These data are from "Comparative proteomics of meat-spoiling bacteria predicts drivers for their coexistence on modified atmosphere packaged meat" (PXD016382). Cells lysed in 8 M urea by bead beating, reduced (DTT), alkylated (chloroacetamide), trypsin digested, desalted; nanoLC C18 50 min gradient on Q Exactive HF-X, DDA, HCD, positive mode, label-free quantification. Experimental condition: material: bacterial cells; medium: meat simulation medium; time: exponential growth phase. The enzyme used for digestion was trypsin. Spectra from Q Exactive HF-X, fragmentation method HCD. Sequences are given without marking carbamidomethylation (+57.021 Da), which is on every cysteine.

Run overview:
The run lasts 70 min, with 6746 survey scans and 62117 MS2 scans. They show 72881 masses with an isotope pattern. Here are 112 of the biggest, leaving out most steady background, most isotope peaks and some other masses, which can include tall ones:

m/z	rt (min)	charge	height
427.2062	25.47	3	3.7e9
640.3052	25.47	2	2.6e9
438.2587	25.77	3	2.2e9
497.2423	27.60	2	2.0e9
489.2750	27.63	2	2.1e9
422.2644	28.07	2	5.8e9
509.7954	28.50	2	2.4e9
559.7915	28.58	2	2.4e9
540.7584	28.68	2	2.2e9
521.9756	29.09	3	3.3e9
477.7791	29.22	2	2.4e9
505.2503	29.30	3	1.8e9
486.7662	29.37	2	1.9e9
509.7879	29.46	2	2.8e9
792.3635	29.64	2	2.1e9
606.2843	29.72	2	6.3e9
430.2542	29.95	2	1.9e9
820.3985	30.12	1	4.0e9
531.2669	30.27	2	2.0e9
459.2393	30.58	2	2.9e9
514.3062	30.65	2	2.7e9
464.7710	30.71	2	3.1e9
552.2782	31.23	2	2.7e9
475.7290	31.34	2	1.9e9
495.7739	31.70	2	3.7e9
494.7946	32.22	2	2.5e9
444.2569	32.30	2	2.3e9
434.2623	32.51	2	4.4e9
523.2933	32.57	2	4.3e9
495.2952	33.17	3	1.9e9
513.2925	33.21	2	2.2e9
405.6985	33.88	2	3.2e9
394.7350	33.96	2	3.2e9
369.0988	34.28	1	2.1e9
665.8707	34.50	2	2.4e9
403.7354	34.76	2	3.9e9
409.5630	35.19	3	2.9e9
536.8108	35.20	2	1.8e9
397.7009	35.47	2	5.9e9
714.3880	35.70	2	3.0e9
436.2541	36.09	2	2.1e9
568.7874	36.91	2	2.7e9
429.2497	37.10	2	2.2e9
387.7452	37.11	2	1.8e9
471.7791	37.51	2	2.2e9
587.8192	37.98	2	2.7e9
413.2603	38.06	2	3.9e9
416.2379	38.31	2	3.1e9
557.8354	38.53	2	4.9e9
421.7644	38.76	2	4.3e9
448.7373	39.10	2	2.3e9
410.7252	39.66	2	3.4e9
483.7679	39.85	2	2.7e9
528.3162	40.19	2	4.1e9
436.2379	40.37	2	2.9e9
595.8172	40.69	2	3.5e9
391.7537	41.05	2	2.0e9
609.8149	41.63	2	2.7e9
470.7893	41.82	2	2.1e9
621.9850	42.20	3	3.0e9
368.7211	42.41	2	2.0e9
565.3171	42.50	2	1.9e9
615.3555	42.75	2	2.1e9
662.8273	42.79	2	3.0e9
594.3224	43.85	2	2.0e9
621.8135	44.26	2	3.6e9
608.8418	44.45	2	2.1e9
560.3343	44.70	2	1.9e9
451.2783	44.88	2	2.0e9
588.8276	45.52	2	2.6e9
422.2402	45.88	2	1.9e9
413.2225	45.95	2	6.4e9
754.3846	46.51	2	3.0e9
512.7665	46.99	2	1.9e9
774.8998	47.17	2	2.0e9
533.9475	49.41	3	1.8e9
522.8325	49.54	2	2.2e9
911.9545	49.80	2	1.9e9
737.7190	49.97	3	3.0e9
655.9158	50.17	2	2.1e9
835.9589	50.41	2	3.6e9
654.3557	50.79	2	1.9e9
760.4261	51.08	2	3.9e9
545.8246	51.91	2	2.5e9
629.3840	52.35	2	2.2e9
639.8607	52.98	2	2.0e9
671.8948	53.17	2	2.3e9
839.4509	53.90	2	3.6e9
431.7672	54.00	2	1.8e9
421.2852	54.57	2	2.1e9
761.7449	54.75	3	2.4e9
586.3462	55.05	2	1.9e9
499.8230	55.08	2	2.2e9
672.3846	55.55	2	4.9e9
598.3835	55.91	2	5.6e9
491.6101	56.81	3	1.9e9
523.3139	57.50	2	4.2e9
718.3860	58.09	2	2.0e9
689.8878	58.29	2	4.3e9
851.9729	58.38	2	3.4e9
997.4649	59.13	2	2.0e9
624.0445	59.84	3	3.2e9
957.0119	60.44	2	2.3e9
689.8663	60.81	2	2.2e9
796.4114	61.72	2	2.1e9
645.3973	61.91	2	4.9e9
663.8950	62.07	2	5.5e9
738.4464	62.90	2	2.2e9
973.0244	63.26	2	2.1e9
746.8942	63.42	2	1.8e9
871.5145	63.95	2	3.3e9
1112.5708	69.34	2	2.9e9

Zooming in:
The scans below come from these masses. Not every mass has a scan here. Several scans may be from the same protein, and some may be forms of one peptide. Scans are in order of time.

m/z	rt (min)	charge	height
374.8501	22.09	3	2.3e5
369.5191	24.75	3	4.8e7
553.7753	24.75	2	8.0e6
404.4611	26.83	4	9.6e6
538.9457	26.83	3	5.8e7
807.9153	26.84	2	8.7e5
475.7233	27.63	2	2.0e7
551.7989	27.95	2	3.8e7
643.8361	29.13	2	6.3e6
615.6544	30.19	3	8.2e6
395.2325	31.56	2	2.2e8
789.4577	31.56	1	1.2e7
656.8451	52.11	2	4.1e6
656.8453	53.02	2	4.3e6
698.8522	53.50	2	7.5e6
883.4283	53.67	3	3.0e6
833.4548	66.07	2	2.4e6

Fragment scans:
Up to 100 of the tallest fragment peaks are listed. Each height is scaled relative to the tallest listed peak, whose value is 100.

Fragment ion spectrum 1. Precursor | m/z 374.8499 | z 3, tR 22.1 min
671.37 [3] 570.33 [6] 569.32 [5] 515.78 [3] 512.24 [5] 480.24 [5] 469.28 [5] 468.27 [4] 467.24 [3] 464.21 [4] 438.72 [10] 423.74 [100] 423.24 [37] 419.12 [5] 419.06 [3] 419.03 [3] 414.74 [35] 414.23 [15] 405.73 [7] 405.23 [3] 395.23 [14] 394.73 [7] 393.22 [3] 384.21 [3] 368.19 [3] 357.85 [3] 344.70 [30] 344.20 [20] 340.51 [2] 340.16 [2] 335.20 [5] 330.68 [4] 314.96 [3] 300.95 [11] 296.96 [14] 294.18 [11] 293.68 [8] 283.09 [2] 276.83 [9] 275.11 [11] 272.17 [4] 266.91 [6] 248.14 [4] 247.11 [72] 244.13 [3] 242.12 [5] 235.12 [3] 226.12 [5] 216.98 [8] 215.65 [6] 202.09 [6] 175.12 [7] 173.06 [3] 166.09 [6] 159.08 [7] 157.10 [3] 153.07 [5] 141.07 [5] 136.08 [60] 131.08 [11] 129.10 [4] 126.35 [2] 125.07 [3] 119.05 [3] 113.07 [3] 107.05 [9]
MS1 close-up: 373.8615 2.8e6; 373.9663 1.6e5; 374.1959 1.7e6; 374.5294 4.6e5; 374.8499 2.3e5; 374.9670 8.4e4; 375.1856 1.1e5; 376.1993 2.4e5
Labelled peaks:
m/z 175.12: y1+ +R
m/z 215.65: y3++ +VR
m/z 330.68: y5++ +DD
m/z 438.72: y7++ +TD
m/z 512.24: y8++ +M[Oxidation]
m/z 247.11: b2+ +VM[Oxidation]
m/z 480.24: y8-CH4SO++
Assignment: VM[Oxidation]TDDDVRR (prob. 90%)

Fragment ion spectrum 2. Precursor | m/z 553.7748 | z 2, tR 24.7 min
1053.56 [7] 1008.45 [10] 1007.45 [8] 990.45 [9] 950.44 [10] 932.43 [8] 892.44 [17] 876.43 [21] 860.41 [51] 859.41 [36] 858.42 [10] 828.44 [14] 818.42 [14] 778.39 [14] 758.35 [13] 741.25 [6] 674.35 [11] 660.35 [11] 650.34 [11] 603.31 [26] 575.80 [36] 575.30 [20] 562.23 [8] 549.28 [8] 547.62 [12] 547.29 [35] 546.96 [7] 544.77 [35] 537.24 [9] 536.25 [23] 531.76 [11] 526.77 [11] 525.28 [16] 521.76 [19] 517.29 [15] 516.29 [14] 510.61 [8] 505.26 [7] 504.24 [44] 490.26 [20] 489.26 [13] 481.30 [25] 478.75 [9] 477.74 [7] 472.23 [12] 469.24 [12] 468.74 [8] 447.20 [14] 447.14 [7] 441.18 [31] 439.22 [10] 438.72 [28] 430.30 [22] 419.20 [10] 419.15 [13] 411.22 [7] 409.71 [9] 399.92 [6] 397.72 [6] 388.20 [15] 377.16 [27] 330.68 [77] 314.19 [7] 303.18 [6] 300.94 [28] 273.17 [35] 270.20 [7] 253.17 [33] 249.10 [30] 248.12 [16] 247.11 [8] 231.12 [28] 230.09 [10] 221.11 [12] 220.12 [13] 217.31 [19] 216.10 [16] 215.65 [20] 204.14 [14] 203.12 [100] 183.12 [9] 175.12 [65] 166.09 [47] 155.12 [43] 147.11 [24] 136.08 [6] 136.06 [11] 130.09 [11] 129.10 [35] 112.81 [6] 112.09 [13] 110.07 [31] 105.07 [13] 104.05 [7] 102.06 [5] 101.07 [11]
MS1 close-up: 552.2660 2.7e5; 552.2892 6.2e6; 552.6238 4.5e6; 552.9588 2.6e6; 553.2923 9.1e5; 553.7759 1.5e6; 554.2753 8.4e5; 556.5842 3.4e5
Relative to scan 1, the neutral mass is about 15.99 Da lighter. Recurring here: scan 1's y1+, y5++ and y7++. Shifted by that mass, divided by the ion's charge: that scan's b2+ to 231.12, y8++ to 504.24.
Labelled peaks:
m/z 175.12: y1+ +R
m/z 430.30: y3+ +VR
m/z 273.17: y4++ +D
m/z 660.35: y5+ +D
m/z 330.68: y5++
m/z 388.20: y6++ +D
m/z 876.43: y7+ +T
m/z 438.72: y7++
m/z 504.24: y8++ +M
m/z 231.12: b2+ +VM
m/z 447.20: b4+ +TD
m/z 562.23: b5+ +D
m/z 932.43: b8+ +DVR
m/z 314.19: y2-NH3+
m/z 758.35: y6-NH3+
m/z 858.42: y7-H2O+
m/z 859.41: y7-NH3+
m/z 990.45: y8-NH3+
m/z 203.12: a2+
m/z 419.20: a4+
m/z 544.77: precursor-H2O++
m/z 447.14: int(TDDD)
m/z 104.05: immonium M
m/z 112.09: immonium R-NH3
Assignment: VMTDDDVRR (prob. 99%)

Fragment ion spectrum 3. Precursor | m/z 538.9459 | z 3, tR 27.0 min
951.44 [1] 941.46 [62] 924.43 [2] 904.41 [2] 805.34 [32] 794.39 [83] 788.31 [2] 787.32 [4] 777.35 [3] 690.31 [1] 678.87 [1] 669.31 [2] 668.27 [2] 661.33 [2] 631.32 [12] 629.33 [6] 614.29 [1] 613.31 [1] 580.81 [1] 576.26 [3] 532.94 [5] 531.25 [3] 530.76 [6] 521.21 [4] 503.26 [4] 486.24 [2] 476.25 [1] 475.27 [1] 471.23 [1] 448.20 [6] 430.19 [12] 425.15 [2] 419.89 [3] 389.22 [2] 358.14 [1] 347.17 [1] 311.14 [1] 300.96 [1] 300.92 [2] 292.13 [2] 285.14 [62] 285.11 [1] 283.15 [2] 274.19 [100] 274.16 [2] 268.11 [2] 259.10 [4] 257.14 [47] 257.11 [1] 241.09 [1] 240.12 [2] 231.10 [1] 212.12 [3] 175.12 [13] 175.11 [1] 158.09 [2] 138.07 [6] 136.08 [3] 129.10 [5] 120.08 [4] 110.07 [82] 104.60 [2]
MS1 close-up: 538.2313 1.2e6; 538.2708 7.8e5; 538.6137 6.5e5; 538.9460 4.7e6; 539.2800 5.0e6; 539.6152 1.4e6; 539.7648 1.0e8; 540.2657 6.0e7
Labelled peaks:
m/z 175.12: y1+ +R
m/z 347.17: y3+ +GD
m/z 475.27: y4+ +K
m/z 661.33: y6+ +GE
m/z 580.81: y10++
m/z 629.33: y11++ +P
m/z 419.89: y11+++
m/z 678.87: y12++ +V
m/z 259.10: b2+ +EE
m/z 158.09: y1-NH3+
m/z 241.09: b2-H2O+
m/z 231.10: a2+
m/z 532.94: precursor-H2O+++
Assignment: EEVPKEEIGEKGDR (prob. 90%)
Probable co-eluting peptide: HFYQNDVR (2+), giving y2+ 274.19, b2+ 285.14, y3+ 389.22, b3+ 448.20, y4+ 503.26, b4+ 576.26, y5+ 631.32, b5+ 690.31, y6+ 794.39, b6+ 805.34, b7+ 904.41, y7+ 941.46

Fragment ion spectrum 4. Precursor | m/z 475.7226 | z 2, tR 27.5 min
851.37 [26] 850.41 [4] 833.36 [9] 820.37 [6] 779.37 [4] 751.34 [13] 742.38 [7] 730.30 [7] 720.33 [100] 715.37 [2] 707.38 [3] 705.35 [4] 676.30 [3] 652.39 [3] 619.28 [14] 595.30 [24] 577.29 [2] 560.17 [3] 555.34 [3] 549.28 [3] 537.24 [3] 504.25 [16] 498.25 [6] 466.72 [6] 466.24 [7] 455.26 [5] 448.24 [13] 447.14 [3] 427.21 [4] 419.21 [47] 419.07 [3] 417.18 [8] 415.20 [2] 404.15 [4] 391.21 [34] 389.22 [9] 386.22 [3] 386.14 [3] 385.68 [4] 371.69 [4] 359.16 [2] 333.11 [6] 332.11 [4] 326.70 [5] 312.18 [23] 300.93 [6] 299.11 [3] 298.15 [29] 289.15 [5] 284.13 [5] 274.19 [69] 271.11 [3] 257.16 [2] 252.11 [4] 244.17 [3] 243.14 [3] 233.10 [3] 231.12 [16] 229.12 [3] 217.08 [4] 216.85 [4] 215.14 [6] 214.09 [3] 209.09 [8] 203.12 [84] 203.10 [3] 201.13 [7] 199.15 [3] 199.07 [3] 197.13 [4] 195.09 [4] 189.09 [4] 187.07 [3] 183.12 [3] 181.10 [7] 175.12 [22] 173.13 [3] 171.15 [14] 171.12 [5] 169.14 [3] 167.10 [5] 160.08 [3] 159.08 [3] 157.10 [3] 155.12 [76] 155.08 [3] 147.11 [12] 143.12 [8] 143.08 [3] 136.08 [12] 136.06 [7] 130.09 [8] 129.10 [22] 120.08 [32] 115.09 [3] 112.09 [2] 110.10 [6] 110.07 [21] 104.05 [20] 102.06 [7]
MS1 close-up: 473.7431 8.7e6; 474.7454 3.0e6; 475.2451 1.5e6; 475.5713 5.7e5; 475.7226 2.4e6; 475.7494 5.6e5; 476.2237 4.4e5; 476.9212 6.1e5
Compared with scan 2, the neutral mass is about 156.10 Da lighter. Shared peaks include that scan's b2+ and y1+. Shifted by that mass: that scan's y3+ to 274.19 (y2+ here), y5+ to 504.25 (y4+ here), y7+ to 720.33 (y6+ here).
Labelled peaks:
m/z 175.12: y1+ +R
m/z 274.19: y2+ +V
m/z 389.22: y3+ +D
m/z 504.25: y4+ +D
m/z 619.28: y5+ +D
m/z 720.33: y6+ +T
m/z 851.37: y7+ +M
m/z 231.12: b2+ +VM
m/z 257.16: y2-NH3+
m/z 833.36: y7-H2O+
m/z 417.18: y7-H2O++
m/z 203.12: a2+
m/z 466.72: precursor-H2O++
m/z 332.11: int(TDD)
m/z 447.14: int(TDDD)
m/z 104.05: immonium M
m/z 112.09: immonium R-NH3
Assignment: VMTDDDVR (prob. 99%)

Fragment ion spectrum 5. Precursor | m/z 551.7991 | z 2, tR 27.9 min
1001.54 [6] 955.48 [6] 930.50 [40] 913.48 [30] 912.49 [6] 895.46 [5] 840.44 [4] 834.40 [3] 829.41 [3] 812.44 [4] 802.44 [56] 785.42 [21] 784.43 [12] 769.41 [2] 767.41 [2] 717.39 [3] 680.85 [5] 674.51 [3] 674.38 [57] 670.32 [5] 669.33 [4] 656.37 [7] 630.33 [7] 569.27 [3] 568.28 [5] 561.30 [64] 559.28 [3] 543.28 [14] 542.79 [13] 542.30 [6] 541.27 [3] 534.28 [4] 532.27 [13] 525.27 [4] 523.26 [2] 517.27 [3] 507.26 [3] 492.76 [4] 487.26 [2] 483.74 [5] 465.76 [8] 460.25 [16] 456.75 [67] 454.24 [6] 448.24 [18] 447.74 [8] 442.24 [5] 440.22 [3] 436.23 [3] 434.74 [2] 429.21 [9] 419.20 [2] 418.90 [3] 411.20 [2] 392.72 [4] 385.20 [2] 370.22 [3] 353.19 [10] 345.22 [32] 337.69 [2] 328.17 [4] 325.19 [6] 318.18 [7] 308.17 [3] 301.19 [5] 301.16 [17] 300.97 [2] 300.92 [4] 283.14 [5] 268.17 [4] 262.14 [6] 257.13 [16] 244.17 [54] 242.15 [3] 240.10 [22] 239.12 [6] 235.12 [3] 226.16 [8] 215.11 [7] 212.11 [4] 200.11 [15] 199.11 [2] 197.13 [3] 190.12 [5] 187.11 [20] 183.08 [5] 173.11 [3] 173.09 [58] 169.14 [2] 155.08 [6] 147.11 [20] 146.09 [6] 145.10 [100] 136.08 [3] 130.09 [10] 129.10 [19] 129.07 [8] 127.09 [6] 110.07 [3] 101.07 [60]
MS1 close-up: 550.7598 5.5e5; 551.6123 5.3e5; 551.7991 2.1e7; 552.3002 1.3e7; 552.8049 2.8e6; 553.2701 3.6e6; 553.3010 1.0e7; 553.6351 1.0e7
Labelled peaks:
m/z 147.11: y1+ +K
m/z 244.17: y2+ +P
m/z 345.22: y3+ +T
m/z 460.25: y4+ +D
m/z 561.30: y5+ +T
m/z 674.38: y6+ +L
m/z 337.69: y6++
m/z 802.44: y7+ +Q
m/z 930.50: y8+ +Q
m/z 465.76: y8++
m/z 1001.54: y9+ +A
m/z 173.09: b2+ +TA
m/z 301.16: b3+ +Q
m/z 429.21: b4+ +Q
m/z 542.30: b5+ +L
m/z 129.10: y1-H2O+
m/z 130.09: y1-NH3+
m/z 226.16: y2-H2O+
m/z 442.24: y4-H2O+
m/z 656.37: y6-H2O+
m/z 784.43: y7-H2O+
m/z 785.42: y7-NH3+
m/z 392.72: y7-H2O++
m/z 912.49: y8-H2O+
m/z 913.48: y8-NH3+
m/z 456.75: y8-H2O++
m/z 492.76: y9-NH3++
m/z 155.08: b2-H2O+
m/z 283.14: b3-H2O+
m/z 411.20: b4-H2O+
m/z 525.27: b5-NH3+
m/z 145.10: a2+
m/z 543.28: precursor-NH3++
m/z 199.11: int(TP)
m/z 200.11: int(AQ)
m/z 242.15: int(QL)
m/z 257.13: int(QQ)
m/z 328.17: int(AQQ)
m/z 370.22: int(QQL)
m/z 101.07: immonium Q
Assignment: TAQQLTDTPK (prob. 99%)

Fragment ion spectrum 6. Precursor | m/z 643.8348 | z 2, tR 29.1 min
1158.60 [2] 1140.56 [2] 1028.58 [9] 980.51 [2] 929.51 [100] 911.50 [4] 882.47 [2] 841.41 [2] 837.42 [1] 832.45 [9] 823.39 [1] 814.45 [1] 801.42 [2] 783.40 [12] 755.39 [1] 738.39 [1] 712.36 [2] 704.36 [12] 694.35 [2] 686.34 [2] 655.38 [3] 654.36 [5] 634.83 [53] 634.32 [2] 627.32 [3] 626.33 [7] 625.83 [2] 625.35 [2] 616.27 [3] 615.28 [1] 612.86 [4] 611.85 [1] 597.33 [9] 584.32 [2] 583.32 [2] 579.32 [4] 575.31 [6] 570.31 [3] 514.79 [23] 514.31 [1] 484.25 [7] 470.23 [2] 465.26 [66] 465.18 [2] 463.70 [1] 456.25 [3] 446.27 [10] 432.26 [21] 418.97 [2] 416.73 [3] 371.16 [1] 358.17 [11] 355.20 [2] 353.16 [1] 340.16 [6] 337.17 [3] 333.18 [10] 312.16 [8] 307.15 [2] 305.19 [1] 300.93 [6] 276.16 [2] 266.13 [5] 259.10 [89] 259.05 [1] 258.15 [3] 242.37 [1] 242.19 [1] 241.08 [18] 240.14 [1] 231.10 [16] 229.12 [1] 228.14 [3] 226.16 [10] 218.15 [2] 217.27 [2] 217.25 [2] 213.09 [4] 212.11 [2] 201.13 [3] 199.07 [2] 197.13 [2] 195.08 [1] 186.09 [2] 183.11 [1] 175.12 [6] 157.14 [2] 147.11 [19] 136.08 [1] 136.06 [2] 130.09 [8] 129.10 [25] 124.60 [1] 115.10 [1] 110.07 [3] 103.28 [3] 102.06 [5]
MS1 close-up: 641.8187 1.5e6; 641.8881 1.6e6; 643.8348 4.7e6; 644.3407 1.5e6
Against scan 3, this peptide measures about 328.16 Da lighter. Shared peaks include scan 3's b2+. Moved by the same mass, divided by the ion's charge: that scan's y4+ to 147.11 (y1+ here), y6+ to 333.18 (y3+ here), y10++ to 416.73 (y7++ here), y11++ to 465.26 (y8++ here), y12++ to 514.79 (y9++ here).
Labelled peaks:
m/z 147.11: y1+ +K
m/z 276.16: y2+ +E
m/z 333.18: y3+ +G
m/z 446.27: y4+ +I
m/z 575.31: y5+ +E
m/z 704.36: y6+ +E
m/z 832.45: y7+ +K
m/z 416.73: y7++
m/z 929.51: y8+ +P
m/z 465.26: y8++
m/z 1028.58: y9+ +V
m/z 514.79: y9++
m/z 579.32: y10++ +E
m/z 259.10: b2+ +EE
m/z 358.17: b3+ +V
m/z 583.32: b5+ +PK
m/z 712.36: b6+ +E
m/z 841.41: b7+ +E
m/z 1140.56: b10+ +IGE
m/z 129.10: y1-H2O+
m/z 130.09: y1-NH3+
m/z 258.15: y2-H2O+
m/z 686.34: y6-H2O+
m/z 814.45: y7-H2O+
m/z 911.50: y8-H2O+
m/z 456.25: y8-H2O++
m/z 570.31: y10-H2O++
m/z 241.08: b2-H2O+
m/z 340.16: b3-H2O+
m/z 694.35: b6-H2O+
m/z 823.39: b7-H2O+
m/z 102.06: a1+
m/z 231.10: a2+
m/z 634.83: precursor-H2O++
m/z 197.13: int(VP)
m/z 201.13: int(EV-CO)
m/z 226.16: int(PK)
m/z 229.12: int(EV)
m/z 355.20: int(PKE)
m/z 484.25: int(PKEE)
m/z 597.33: int(PKEEI)
m/z 654.36: int(PKEEIG)
Assignment: EEVPKEEIGEK (prob. 99%)

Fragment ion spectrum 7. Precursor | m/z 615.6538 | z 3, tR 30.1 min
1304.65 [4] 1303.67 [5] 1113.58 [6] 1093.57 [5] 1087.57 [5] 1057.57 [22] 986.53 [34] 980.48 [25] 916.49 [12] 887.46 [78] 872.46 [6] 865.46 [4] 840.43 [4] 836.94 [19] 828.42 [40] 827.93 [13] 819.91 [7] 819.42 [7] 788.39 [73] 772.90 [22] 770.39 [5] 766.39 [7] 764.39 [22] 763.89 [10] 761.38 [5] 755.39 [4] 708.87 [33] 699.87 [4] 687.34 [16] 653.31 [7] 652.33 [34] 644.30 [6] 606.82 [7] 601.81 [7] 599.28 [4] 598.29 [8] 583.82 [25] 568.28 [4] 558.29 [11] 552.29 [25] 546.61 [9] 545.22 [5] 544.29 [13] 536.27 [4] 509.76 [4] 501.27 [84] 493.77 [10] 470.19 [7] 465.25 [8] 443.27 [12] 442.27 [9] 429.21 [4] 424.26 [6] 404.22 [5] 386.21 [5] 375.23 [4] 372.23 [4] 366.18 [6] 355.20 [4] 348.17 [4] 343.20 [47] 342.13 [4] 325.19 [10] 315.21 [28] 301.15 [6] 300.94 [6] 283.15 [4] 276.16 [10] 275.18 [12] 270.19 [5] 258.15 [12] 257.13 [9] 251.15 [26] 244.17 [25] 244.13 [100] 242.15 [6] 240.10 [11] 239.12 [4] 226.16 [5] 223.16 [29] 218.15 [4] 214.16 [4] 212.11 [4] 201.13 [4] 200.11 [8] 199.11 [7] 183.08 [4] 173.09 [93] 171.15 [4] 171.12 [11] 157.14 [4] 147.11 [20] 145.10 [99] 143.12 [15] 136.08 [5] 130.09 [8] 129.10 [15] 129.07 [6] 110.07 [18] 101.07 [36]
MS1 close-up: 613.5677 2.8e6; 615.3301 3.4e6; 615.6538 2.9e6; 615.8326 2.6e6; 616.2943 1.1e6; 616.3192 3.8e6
Relative to scan 5, this peptide measures about 742.36 Da heavier. Shared peaks include that scan's b2+, b3+, b4+ and y1+. Moved by the same mass, divided by the ion's charge: that scan's y2+ to 986.53 (y8+ here), y3+ to 1087.57 (y9+ here), y6++ to 708.87 (y12++ here), y8++ to 836.94 (y14++ here).
Labelled peaks:
m/z 147.11: y1+ +K
m/z 276.16: y2+ +E
m/z 375.23: y3+ +V
m/z 761.38: y6+ +EEQ
m/z 986.53: y8+ +PK
m/z 493.77: y8++
m/z 1087.57: y9+ +T
m/z 544.29: y9++
m/z 601.81: y10++ +D
m/z 652.33: y11++ +T
m/z 708.87: y12++ +L
m/z 772.90: y13++ +Q
m/z 836.94: y14++ +Q
m/z 872.46: y15++ +A
m/z 173.09: b2+ +TA
m/z 301.15: b3+ +Q
m/z 429.21: b4+ +Q
m/z 129.10: y1-H2O+
m/z 130.09: y1-NH3+
m/z 258.15: y2-H2O+
m/z 699.87: y12-H2O++
m/z 763.89: y13-H2O++
m/z 764.39: y13-NH3++
m/z 827.93: y14-H2O++
m/z 828.42: y14-NH3++
m/z 283.15: b3-H2O+
m/z 145.10: a2+
m/z 355.20: int(PKE)
m/z 101.07: immonium Q
Assignment: TAQQLTDTPKEEQVEK (prob. 99%)
Probable co-eluting peptide: TAAVVTEDAQPK (2+), giving b3+ 244.13, y2+ 244.17, b4+ 343.20, y3+ 372.23, b5+ 442.27, y4+ 443.27, y5+ 558.29, y6+ 687.34, y7+ 788.39, y8+ 887.46, y10+ 1057.57

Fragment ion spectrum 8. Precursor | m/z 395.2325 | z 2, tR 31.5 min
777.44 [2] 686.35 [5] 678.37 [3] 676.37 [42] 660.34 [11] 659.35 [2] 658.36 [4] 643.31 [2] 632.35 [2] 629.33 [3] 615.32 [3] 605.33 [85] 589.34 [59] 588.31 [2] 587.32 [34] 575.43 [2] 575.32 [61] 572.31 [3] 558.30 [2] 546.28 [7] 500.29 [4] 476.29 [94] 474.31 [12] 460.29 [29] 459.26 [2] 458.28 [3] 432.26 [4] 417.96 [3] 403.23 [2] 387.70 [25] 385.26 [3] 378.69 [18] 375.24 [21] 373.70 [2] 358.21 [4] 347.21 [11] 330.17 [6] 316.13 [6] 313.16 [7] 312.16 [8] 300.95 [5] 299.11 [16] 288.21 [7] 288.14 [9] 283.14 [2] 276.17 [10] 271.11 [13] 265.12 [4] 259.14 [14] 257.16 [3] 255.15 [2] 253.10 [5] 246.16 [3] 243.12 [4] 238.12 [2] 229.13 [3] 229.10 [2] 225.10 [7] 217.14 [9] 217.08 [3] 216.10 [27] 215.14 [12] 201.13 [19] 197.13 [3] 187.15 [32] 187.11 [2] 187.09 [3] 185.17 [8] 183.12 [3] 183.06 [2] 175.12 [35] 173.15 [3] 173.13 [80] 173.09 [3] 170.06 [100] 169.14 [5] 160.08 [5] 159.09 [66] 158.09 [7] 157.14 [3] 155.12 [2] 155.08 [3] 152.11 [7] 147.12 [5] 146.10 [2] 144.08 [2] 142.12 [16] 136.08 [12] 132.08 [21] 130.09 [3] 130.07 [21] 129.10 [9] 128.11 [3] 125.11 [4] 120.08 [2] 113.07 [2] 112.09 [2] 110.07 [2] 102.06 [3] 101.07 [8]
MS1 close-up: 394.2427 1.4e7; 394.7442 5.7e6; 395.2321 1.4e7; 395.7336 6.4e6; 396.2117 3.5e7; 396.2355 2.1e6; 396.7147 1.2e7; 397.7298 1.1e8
Labelled peaks:
m/z 175.12: y1+ +R
m/z 246.16: y2+ +A
m/z 347.21: y3+ +T
m/z 460.29: y4+ +L
m/z 575.32: y5+ +D
m/z 676.37: y6+ +T
m/z 215.14: b2+ +LT
m/z 330.17: b3+ +D
m/z 158.09: y1-NH3+
m/z 229.13: y2-NH3+
m/z 658.36: y6-H2O+
m/z 197.13: b2-H2O+
m/z 312.16: b3-H2O+
m/z 187.15: a2+
m/z 112.09: immonium R-NH3
Assignment: LTDLTAR (prob. 99%)

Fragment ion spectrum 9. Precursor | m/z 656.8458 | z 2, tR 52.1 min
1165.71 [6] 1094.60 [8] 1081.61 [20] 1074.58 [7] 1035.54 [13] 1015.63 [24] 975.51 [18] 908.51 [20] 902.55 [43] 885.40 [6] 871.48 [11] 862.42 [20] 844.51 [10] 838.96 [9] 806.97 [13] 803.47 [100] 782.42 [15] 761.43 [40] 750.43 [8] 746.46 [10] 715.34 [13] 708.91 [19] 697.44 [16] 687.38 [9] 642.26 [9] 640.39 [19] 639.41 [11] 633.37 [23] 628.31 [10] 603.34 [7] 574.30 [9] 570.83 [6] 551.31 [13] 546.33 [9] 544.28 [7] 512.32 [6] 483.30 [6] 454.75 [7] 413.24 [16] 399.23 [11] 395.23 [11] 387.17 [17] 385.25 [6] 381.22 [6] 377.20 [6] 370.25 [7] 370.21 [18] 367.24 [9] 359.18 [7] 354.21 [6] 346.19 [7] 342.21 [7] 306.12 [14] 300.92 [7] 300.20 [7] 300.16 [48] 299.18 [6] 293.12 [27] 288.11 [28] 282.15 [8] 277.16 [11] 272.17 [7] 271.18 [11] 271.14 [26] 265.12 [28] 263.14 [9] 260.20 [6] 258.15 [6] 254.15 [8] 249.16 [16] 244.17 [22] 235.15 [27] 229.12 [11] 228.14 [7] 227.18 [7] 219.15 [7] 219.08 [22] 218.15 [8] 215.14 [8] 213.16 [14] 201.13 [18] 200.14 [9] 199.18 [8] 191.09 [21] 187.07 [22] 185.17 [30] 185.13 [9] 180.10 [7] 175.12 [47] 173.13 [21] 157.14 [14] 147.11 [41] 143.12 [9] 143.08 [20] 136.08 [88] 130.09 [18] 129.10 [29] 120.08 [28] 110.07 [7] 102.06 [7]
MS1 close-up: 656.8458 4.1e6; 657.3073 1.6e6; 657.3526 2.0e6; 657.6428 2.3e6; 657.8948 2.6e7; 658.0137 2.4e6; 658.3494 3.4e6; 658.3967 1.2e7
Labelled peaks:
m/z 147.11: y1+ +K
m/z 761.43: y7+
m/z 381.22: y7++
m/z 908.51: y8+ +F
m/z 454.75: y8++
m/z 1094.60: y10+ +SV
m/z 219.08: b2+ +SM
m/z 306.12: b3+ +S
m/z 129.10: y1-H2O+
m/z 130.09: y1-NH3+
m/z 697.44: y7-CH4SO+
m/z 844.51: y8-CH4SO+
m/z 288.11: b3-H2O+
m/z 387.17: b4-H2O+
m/z 191.09: a2+
m/z 120.08: immonium F
Assignment: SMSVFPIGTVM[Oxidation]K (prob. 90%)

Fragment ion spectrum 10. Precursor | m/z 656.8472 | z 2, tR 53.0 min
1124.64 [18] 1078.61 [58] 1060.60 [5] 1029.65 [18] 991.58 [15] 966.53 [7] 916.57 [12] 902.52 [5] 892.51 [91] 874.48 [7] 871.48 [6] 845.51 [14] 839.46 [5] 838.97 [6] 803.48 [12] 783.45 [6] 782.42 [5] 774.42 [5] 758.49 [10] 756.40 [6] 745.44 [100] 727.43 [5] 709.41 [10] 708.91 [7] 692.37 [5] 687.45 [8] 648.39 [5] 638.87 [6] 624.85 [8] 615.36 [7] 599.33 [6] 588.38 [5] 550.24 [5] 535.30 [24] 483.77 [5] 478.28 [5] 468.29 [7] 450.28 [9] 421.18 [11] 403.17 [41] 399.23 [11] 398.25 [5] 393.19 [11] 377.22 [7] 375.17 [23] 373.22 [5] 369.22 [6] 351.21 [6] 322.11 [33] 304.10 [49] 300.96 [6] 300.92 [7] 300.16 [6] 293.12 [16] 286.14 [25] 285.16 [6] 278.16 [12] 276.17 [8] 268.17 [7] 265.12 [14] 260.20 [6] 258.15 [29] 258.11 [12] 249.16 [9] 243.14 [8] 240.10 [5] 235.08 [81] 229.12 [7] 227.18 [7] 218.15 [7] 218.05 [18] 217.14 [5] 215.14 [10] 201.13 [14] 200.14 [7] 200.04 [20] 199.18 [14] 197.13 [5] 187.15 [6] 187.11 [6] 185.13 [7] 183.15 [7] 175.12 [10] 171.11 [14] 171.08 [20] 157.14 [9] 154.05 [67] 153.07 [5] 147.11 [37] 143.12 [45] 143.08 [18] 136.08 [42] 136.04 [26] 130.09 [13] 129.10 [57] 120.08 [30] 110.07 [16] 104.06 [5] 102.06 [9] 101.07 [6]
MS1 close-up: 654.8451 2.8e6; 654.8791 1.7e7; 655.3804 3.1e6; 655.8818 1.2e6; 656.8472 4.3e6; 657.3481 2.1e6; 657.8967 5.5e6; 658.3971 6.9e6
Labelled peaks:
m/z 147.11: y1+ +K
m/z 278.16: y2+ +M
m/z 377.22: y3+ +V
m/z 478.28: y4+ +T
m/z 535.30: y5+ +G
m/z 648.39: y6+ +I
m/z 745.44: y7+ +P
m/z 373.22: y7++
m/z 892.51: y8+ +F
m/z 991.58: y9+ +V
m/z 1078.61: y10+ +S
m/z 235.08: b2+ +SM[Oxidation]
m/z 322.11: b3+ +S
m/z 421.18: b4+ +V
m/z 129.10: y1-H2O+
m/z 130.09: y1-NH3+
m/z 727.43: y7-H2O+
m/z 874.48: y8-H2O+
m/z 1060.60: y10-H2O+
m/z 171.08: b2-CH4SO+
m/z 258.11: b3-CH4SO+
m/z 304.10: b3-H2O+
m/z 403.17: b4-H2O+
m/z 550.24: b5-H2O+
m/z 393.19: a4+
m/z 143.12: int(IG-CO)
m/z 171.11: int(IG)
m/z 187.11: int(SV)
m/z 201.13: int(TV)
m/z 258.15: int(GTV)
m/z 268.17: int(PIG)
m/z 369.22: int(PIGT)
m/z 468.29: int(PIGTV)
m/z 599.33: int(PIGTVM)
m/z 104.06: immonium M
m/z 120.08: immonium F
Assignment: SM[Oxidation]SVFPIGTVMK (prob. 99%)

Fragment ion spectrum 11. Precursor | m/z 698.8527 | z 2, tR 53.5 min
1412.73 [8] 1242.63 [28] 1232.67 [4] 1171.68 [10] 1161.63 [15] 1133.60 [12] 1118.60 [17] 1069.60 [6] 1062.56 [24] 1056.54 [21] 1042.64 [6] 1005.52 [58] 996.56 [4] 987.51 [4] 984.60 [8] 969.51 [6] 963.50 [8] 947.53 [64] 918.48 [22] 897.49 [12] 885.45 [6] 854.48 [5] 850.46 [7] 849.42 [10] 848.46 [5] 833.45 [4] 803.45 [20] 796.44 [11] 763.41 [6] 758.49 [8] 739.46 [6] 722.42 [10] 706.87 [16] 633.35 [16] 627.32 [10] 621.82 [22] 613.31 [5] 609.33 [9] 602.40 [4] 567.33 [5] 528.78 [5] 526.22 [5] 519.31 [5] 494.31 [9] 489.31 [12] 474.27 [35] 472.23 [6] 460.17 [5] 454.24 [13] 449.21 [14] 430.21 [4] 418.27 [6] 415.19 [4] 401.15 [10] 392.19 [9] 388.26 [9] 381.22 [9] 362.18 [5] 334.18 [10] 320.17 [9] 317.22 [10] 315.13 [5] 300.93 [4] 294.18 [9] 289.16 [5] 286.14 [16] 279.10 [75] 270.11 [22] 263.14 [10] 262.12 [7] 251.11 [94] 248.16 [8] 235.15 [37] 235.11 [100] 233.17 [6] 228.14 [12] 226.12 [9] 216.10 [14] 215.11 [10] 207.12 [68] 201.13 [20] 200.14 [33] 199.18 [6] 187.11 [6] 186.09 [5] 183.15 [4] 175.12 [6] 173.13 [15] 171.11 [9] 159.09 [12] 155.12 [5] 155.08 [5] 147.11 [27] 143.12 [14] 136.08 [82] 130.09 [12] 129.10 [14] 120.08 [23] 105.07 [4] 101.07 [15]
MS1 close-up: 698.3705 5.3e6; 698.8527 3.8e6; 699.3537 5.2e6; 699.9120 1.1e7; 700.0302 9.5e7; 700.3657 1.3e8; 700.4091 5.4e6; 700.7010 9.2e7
Labelled peaks:
m/z 147.11: y1+ +K
m/z 317.22: y3+ +GI
m/z 388.26: y4+ +A
m/z 519.31: y5+ +M
m/z 633.35: y6+ +N
m/z 803.45: y8+ +GI
m/z 918.48: y9+ +D
m/z 1005.52: y10+ +S
m/z 1118.60: y11+ +L
m/z 279.10: b2+ +DY
m/z 392.19: b3+ +L
m/z 129.10: y1-H2O+
m/z 130.09: y1-NH3+
m/z 987.51: y10-H2O+
m/z 251.11: a2+
m/z 286.14: int(DGI)
m/z 136.08: immonium Y
Assignment: DYLSDGINMAGIK (prob. 99%)
Probable co-eluting peptide: YVGLDGVM[Oxidation]LGIDK (2+), giving b2+ 263.14, b3+ 320.17, y9+ 963.50, y11+ 1133.60, y12+ 1232.67

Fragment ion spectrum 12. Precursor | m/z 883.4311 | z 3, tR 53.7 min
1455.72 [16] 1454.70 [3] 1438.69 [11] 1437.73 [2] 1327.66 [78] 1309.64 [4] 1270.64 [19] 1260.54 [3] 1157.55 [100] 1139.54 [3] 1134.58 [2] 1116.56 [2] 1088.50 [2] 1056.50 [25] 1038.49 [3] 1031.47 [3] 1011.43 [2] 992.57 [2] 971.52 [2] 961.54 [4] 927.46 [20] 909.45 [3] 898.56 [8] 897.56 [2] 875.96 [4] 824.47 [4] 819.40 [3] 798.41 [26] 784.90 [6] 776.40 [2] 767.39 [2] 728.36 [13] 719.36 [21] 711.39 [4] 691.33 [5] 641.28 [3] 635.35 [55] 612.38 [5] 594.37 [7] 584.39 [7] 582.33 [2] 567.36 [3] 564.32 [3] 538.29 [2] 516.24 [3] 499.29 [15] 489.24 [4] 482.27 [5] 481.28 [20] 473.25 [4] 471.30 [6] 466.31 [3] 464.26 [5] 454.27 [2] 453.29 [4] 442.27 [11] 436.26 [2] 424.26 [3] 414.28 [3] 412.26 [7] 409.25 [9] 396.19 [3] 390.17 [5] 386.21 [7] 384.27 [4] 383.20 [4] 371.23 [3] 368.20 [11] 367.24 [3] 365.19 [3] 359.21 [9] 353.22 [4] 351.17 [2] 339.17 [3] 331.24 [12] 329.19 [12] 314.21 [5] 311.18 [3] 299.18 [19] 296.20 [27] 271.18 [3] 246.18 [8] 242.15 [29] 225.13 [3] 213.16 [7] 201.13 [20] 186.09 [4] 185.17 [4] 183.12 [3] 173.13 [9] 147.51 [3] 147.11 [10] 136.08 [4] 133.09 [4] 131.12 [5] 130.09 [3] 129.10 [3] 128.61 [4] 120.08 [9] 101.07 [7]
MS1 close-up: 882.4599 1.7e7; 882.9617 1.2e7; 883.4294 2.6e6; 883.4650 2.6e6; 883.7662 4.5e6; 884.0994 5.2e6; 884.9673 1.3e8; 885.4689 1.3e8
Labelled peaks:
m/z 359.21: y3+ +PSR
m/z 473.25: y4+ +N
m/z 691.33: y6+ +SM
m/z 819.40: y7+ +Q
m/z 1031.47: y9+ +PD
m/z 516.24: y9++
m/z 1088.50: y10+ +G
m/z 1260.54: y12+ +GN[Deamidated]
m/z 564.32: b5+
m/z 711.39: b6+ +F
m/z 824.47: b7+ +L
m/z 992.57: b9-H2O+
m/z 101.07: immonium Q
m/z 120.08: immonium F
Assignment: ILHAEFLSVSGFSGN[Deamidated]GPDQSMNPSR (prob. 85%); or something else (prob. 15%)

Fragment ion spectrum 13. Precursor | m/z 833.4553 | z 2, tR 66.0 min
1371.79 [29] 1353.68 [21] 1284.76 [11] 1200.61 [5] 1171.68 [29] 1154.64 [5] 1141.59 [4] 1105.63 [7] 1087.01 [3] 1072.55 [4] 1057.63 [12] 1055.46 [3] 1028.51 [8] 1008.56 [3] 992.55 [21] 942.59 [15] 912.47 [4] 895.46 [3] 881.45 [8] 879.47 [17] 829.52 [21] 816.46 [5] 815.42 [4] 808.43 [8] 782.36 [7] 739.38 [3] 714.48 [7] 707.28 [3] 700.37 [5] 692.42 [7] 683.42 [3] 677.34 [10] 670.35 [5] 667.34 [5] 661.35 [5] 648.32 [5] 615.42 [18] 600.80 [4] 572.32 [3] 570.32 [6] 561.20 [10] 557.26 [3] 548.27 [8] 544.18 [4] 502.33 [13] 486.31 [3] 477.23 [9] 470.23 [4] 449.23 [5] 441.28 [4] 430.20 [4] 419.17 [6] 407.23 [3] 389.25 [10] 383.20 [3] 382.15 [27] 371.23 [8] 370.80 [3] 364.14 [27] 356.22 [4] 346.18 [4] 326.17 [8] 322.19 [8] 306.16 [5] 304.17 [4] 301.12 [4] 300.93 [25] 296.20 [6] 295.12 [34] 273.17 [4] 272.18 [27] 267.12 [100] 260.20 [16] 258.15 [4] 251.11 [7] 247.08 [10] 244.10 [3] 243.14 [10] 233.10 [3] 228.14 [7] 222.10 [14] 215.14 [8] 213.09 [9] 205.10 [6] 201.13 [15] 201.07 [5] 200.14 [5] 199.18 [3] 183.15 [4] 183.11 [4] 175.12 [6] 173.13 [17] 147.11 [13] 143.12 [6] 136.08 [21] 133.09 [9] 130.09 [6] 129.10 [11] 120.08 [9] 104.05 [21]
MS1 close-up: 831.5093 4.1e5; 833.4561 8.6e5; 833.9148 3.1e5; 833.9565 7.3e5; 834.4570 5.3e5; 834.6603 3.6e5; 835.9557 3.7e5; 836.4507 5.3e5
Labelled peaks:
m/z 147.11: y1+ +K
m/z 260.20: y2+ +I
m/z 389.25: y3+ +E
m/z 502.33: y4+ +L
m/z 615.42: y5+ +L
m/z 714.48: y6+ +V
m/z 829.52: y7+ +D
m/z 942.59: y8+ +I
m/z 1057.63: y9+ +D
m/z 1171.68: y10+ +N
m/z 1284.76: y11+ +L
m/z 1371.79: y12+ +S
m/z 295.12: b2+ +MY
m/z 382.15: b3+ +S
m/z 129.10: y1-H2O+
m/z 130.09: y1-NH3+
m/z 371.23: y3-H2O+
m/z 1154.64: y10-NH3+
m/z 364.14: b3-H2O+
m/z 477.23: b4-H2O+
m/z 707.28: b6-NH3+
m/z 267.12: a2+
m/z 173.13: int(SL-CO)
m/z 183.11: int(SL-H2O)
m/z 200.14: int(LN-CO)
m/z 201.13: int(SL)
m/z 215.14: int(LE-CO)
m/z 228.14: int(LN)
m/z 233.10: int(YS-H2O)
m/z 243.14: int(LE)
m/z 251.11: int(YS)
m/z 356.22: int(LLE)
m/z 430.20: int(SLND)
m/z 441.28: int(IDVL)
m/z 104.05: immonium M
m/z 136.08: immonium Y
Assignment: MYSLNDIDVLLEIK (prob. 99%)
Probable co-eluting peptide: MDANEIIAFIANSEK (2+), giving b2+ 247.08, y5+ 548.27, b5+ 561.20, y7+ 808.43, y8+ 879.47, y9+ 992.55

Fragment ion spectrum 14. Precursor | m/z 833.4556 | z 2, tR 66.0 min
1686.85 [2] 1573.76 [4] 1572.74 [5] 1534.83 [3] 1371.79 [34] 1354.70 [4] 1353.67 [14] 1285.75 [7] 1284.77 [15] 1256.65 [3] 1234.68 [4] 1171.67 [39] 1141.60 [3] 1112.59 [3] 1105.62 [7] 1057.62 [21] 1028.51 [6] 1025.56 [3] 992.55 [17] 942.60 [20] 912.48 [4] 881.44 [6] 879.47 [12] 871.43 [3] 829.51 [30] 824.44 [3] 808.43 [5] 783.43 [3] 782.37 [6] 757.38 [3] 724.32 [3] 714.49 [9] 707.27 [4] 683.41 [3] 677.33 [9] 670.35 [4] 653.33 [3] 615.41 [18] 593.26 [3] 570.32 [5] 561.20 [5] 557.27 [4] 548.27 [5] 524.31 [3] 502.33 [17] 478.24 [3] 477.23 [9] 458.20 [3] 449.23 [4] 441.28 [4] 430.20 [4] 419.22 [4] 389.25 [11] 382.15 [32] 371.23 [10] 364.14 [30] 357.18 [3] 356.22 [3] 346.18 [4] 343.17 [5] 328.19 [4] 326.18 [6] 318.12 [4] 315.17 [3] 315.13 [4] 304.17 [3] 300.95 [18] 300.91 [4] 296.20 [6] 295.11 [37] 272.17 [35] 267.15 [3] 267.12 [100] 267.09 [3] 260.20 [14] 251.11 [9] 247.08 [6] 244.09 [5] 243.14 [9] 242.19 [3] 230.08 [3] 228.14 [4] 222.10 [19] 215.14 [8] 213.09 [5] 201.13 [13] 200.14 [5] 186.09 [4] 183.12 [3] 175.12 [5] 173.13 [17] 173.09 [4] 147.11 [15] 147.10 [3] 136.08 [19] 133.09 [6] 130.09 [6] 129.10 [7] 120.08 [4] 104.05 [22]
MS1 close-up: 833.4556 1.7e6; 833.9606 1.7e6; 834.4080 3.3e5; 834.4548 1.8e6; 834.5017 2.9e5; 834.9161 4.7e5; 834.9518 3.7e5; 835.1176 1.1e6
The same precursor as scan 13 and at about the same time. Shared peaks include that scan's y5+, y6+, y7+, y8+, y9+, y10+, y11+ and y12+.
Labelled peaks:
m/z 147.11: y1+ +K
m/z 260.20: y2+ +I
m/z 389.25: y3+ +E
m/z 502.33: y4+ +L
m/z 615.41: y5+ +L
m/z 714.49: y6+ +V
m/z 829.51: y7+ +D
m/z 942.60: y8+ +I
m/z 1057.62: y9+ +D
m/z 1171.67: y10+ +N
m/z 1284.77: y11+ +L
m/z 1371.79: y12+ +S
m/z 295.11: b2+ +MY
m/z 382.15: b3+ +S
m/z 129.10: y1-H2O+
m/z 130.09: y1-NH3+
m/z 242.19: y2-H2O+
m/z 371.23: y3-H2O+
m/z 364.14: b3-H2O+
m/z 477.23: b4-H2O+
m/z 707.27: b6-NH3+
m/z 267.12: a2+
m/z 173.13: int(SL-CO)
m/z 183.12: int(SL-H2O)
m/z 200.14: int(LN-CO)
m/z 201.13: int(SL)
m/z 215.14: int(LE-CO)
m/z 228.14: int(LN)
m/z 230.08: int(ND)
m/z 243.14: int(LE)
m/z 251.11: int(YS)
m/z 315.17: int(SLN)
m/z 328.19: int(IDV)
m/z 343.17: int(LND)
m/z 356.22: int(LLE)
m/z 430.20: int(SLND)
m/z 441.28: int(IDVL)
m/z 458.20: int(NDID)
m/z 478.24: int(YSLN)
m/z 104.05: immonium M
m/z 136.08: immonium Y
Assignment: MYSLNDIDVLLEIK (prob. 99%)
Probable co-eluting peptide: MDANEIIAFIANSEK (2+), giving b2+ 247.08, b3+ 318.12, b5+ 561.20, y7+ 808.43, y8+ 879.47, y9+ 992.55, y11+ 1234.68

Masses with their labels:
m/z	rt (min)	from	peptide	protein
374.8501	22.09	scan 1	VM[Oxidation]TDDDVRR	MerR family transcriptional regulator (A0A2R7ZZG1)
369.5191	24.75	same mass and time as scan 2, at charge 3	VMTDDDVRR	MerR family transcriptional regulator (A0A2R7ZZG1)
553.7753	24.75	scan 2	VMTDDDVRR	MerR family transcriptional regulator (A0A2R7ZZG1)
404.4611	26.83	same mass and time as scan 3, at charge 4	EEVPKEEIGEKGDR	Uncharacterized protein (A0A2R8A2G1)
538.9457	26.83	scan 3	EEVPKEEIGEKGDR	Uncharacterized protein (A0A2R8A2G1)
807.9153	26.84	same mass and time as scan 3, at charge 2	EEVPKEEIGEKGDR	Uncharacterized protein (A0A2R8A2G1)
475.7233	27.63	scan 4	VMTDDDVR	MerR family transcriptional regulator (A0A2R7ZZG1)
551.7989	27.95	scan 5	TAQQLTDTPK	Uncharacterized protein (A0A2R8A2G1)
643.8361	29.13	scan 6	EEVPKEEIGEK	Uncharacterized protein (A0A2R8A2G1)
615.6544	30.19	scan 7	TAQQLTDTPKEEQVEK	Uncharacterized protein (A0A2R8A2G1)
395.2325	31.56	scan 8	LTDLTAR	MerR family transcriptional regulator (A0A2R7ZZG1)
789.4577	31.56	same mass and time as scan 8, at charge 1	LTDLTAR	MerR family transcriptional regulator (A0A2R7ZZG1)
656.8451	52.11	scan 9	SMSVFPIGTVM[Oxidation]K	MerR family transcriptional regulator (A0A2R7ZZG1)
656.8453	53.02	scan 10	SM[Oxidation]SVFPIGTVMK	MerR family transcriptional regulator (A0A2R7ZZG1)
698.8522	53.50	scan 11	DYLSDGINMAGIK	MerR family transcriptional regulator (A0A2R7ZZG1)
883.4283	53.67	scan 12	ILHAEFLSVSGFSGN[Deamidated]GPDQSMNPSR	MerR family transcriptional regulator (A0A2R7ZZG1)
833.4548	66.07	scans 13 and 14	MYSLNDIDVLLEIK	MerR family transcriptional regulator (A0A2R7ZZG1)

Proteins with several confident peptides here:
- Scans 1, 2, 4, 8, 9, 10, 11, 12, 13 and 14: 7 peptides of MerR family transcriptional regulator (CKN69_07910, A0A2R7ZZG1). These scans cover residues 9-27, 49-75 and 95-128 of its 130 residues.
- Scans 3, 5, 6 and 7: 4 peptides of Uncharacterized protein (CKN69_05795, A0A2R8A2G1). These scans cover residues 68-83 and 91-104 of its 111 residues.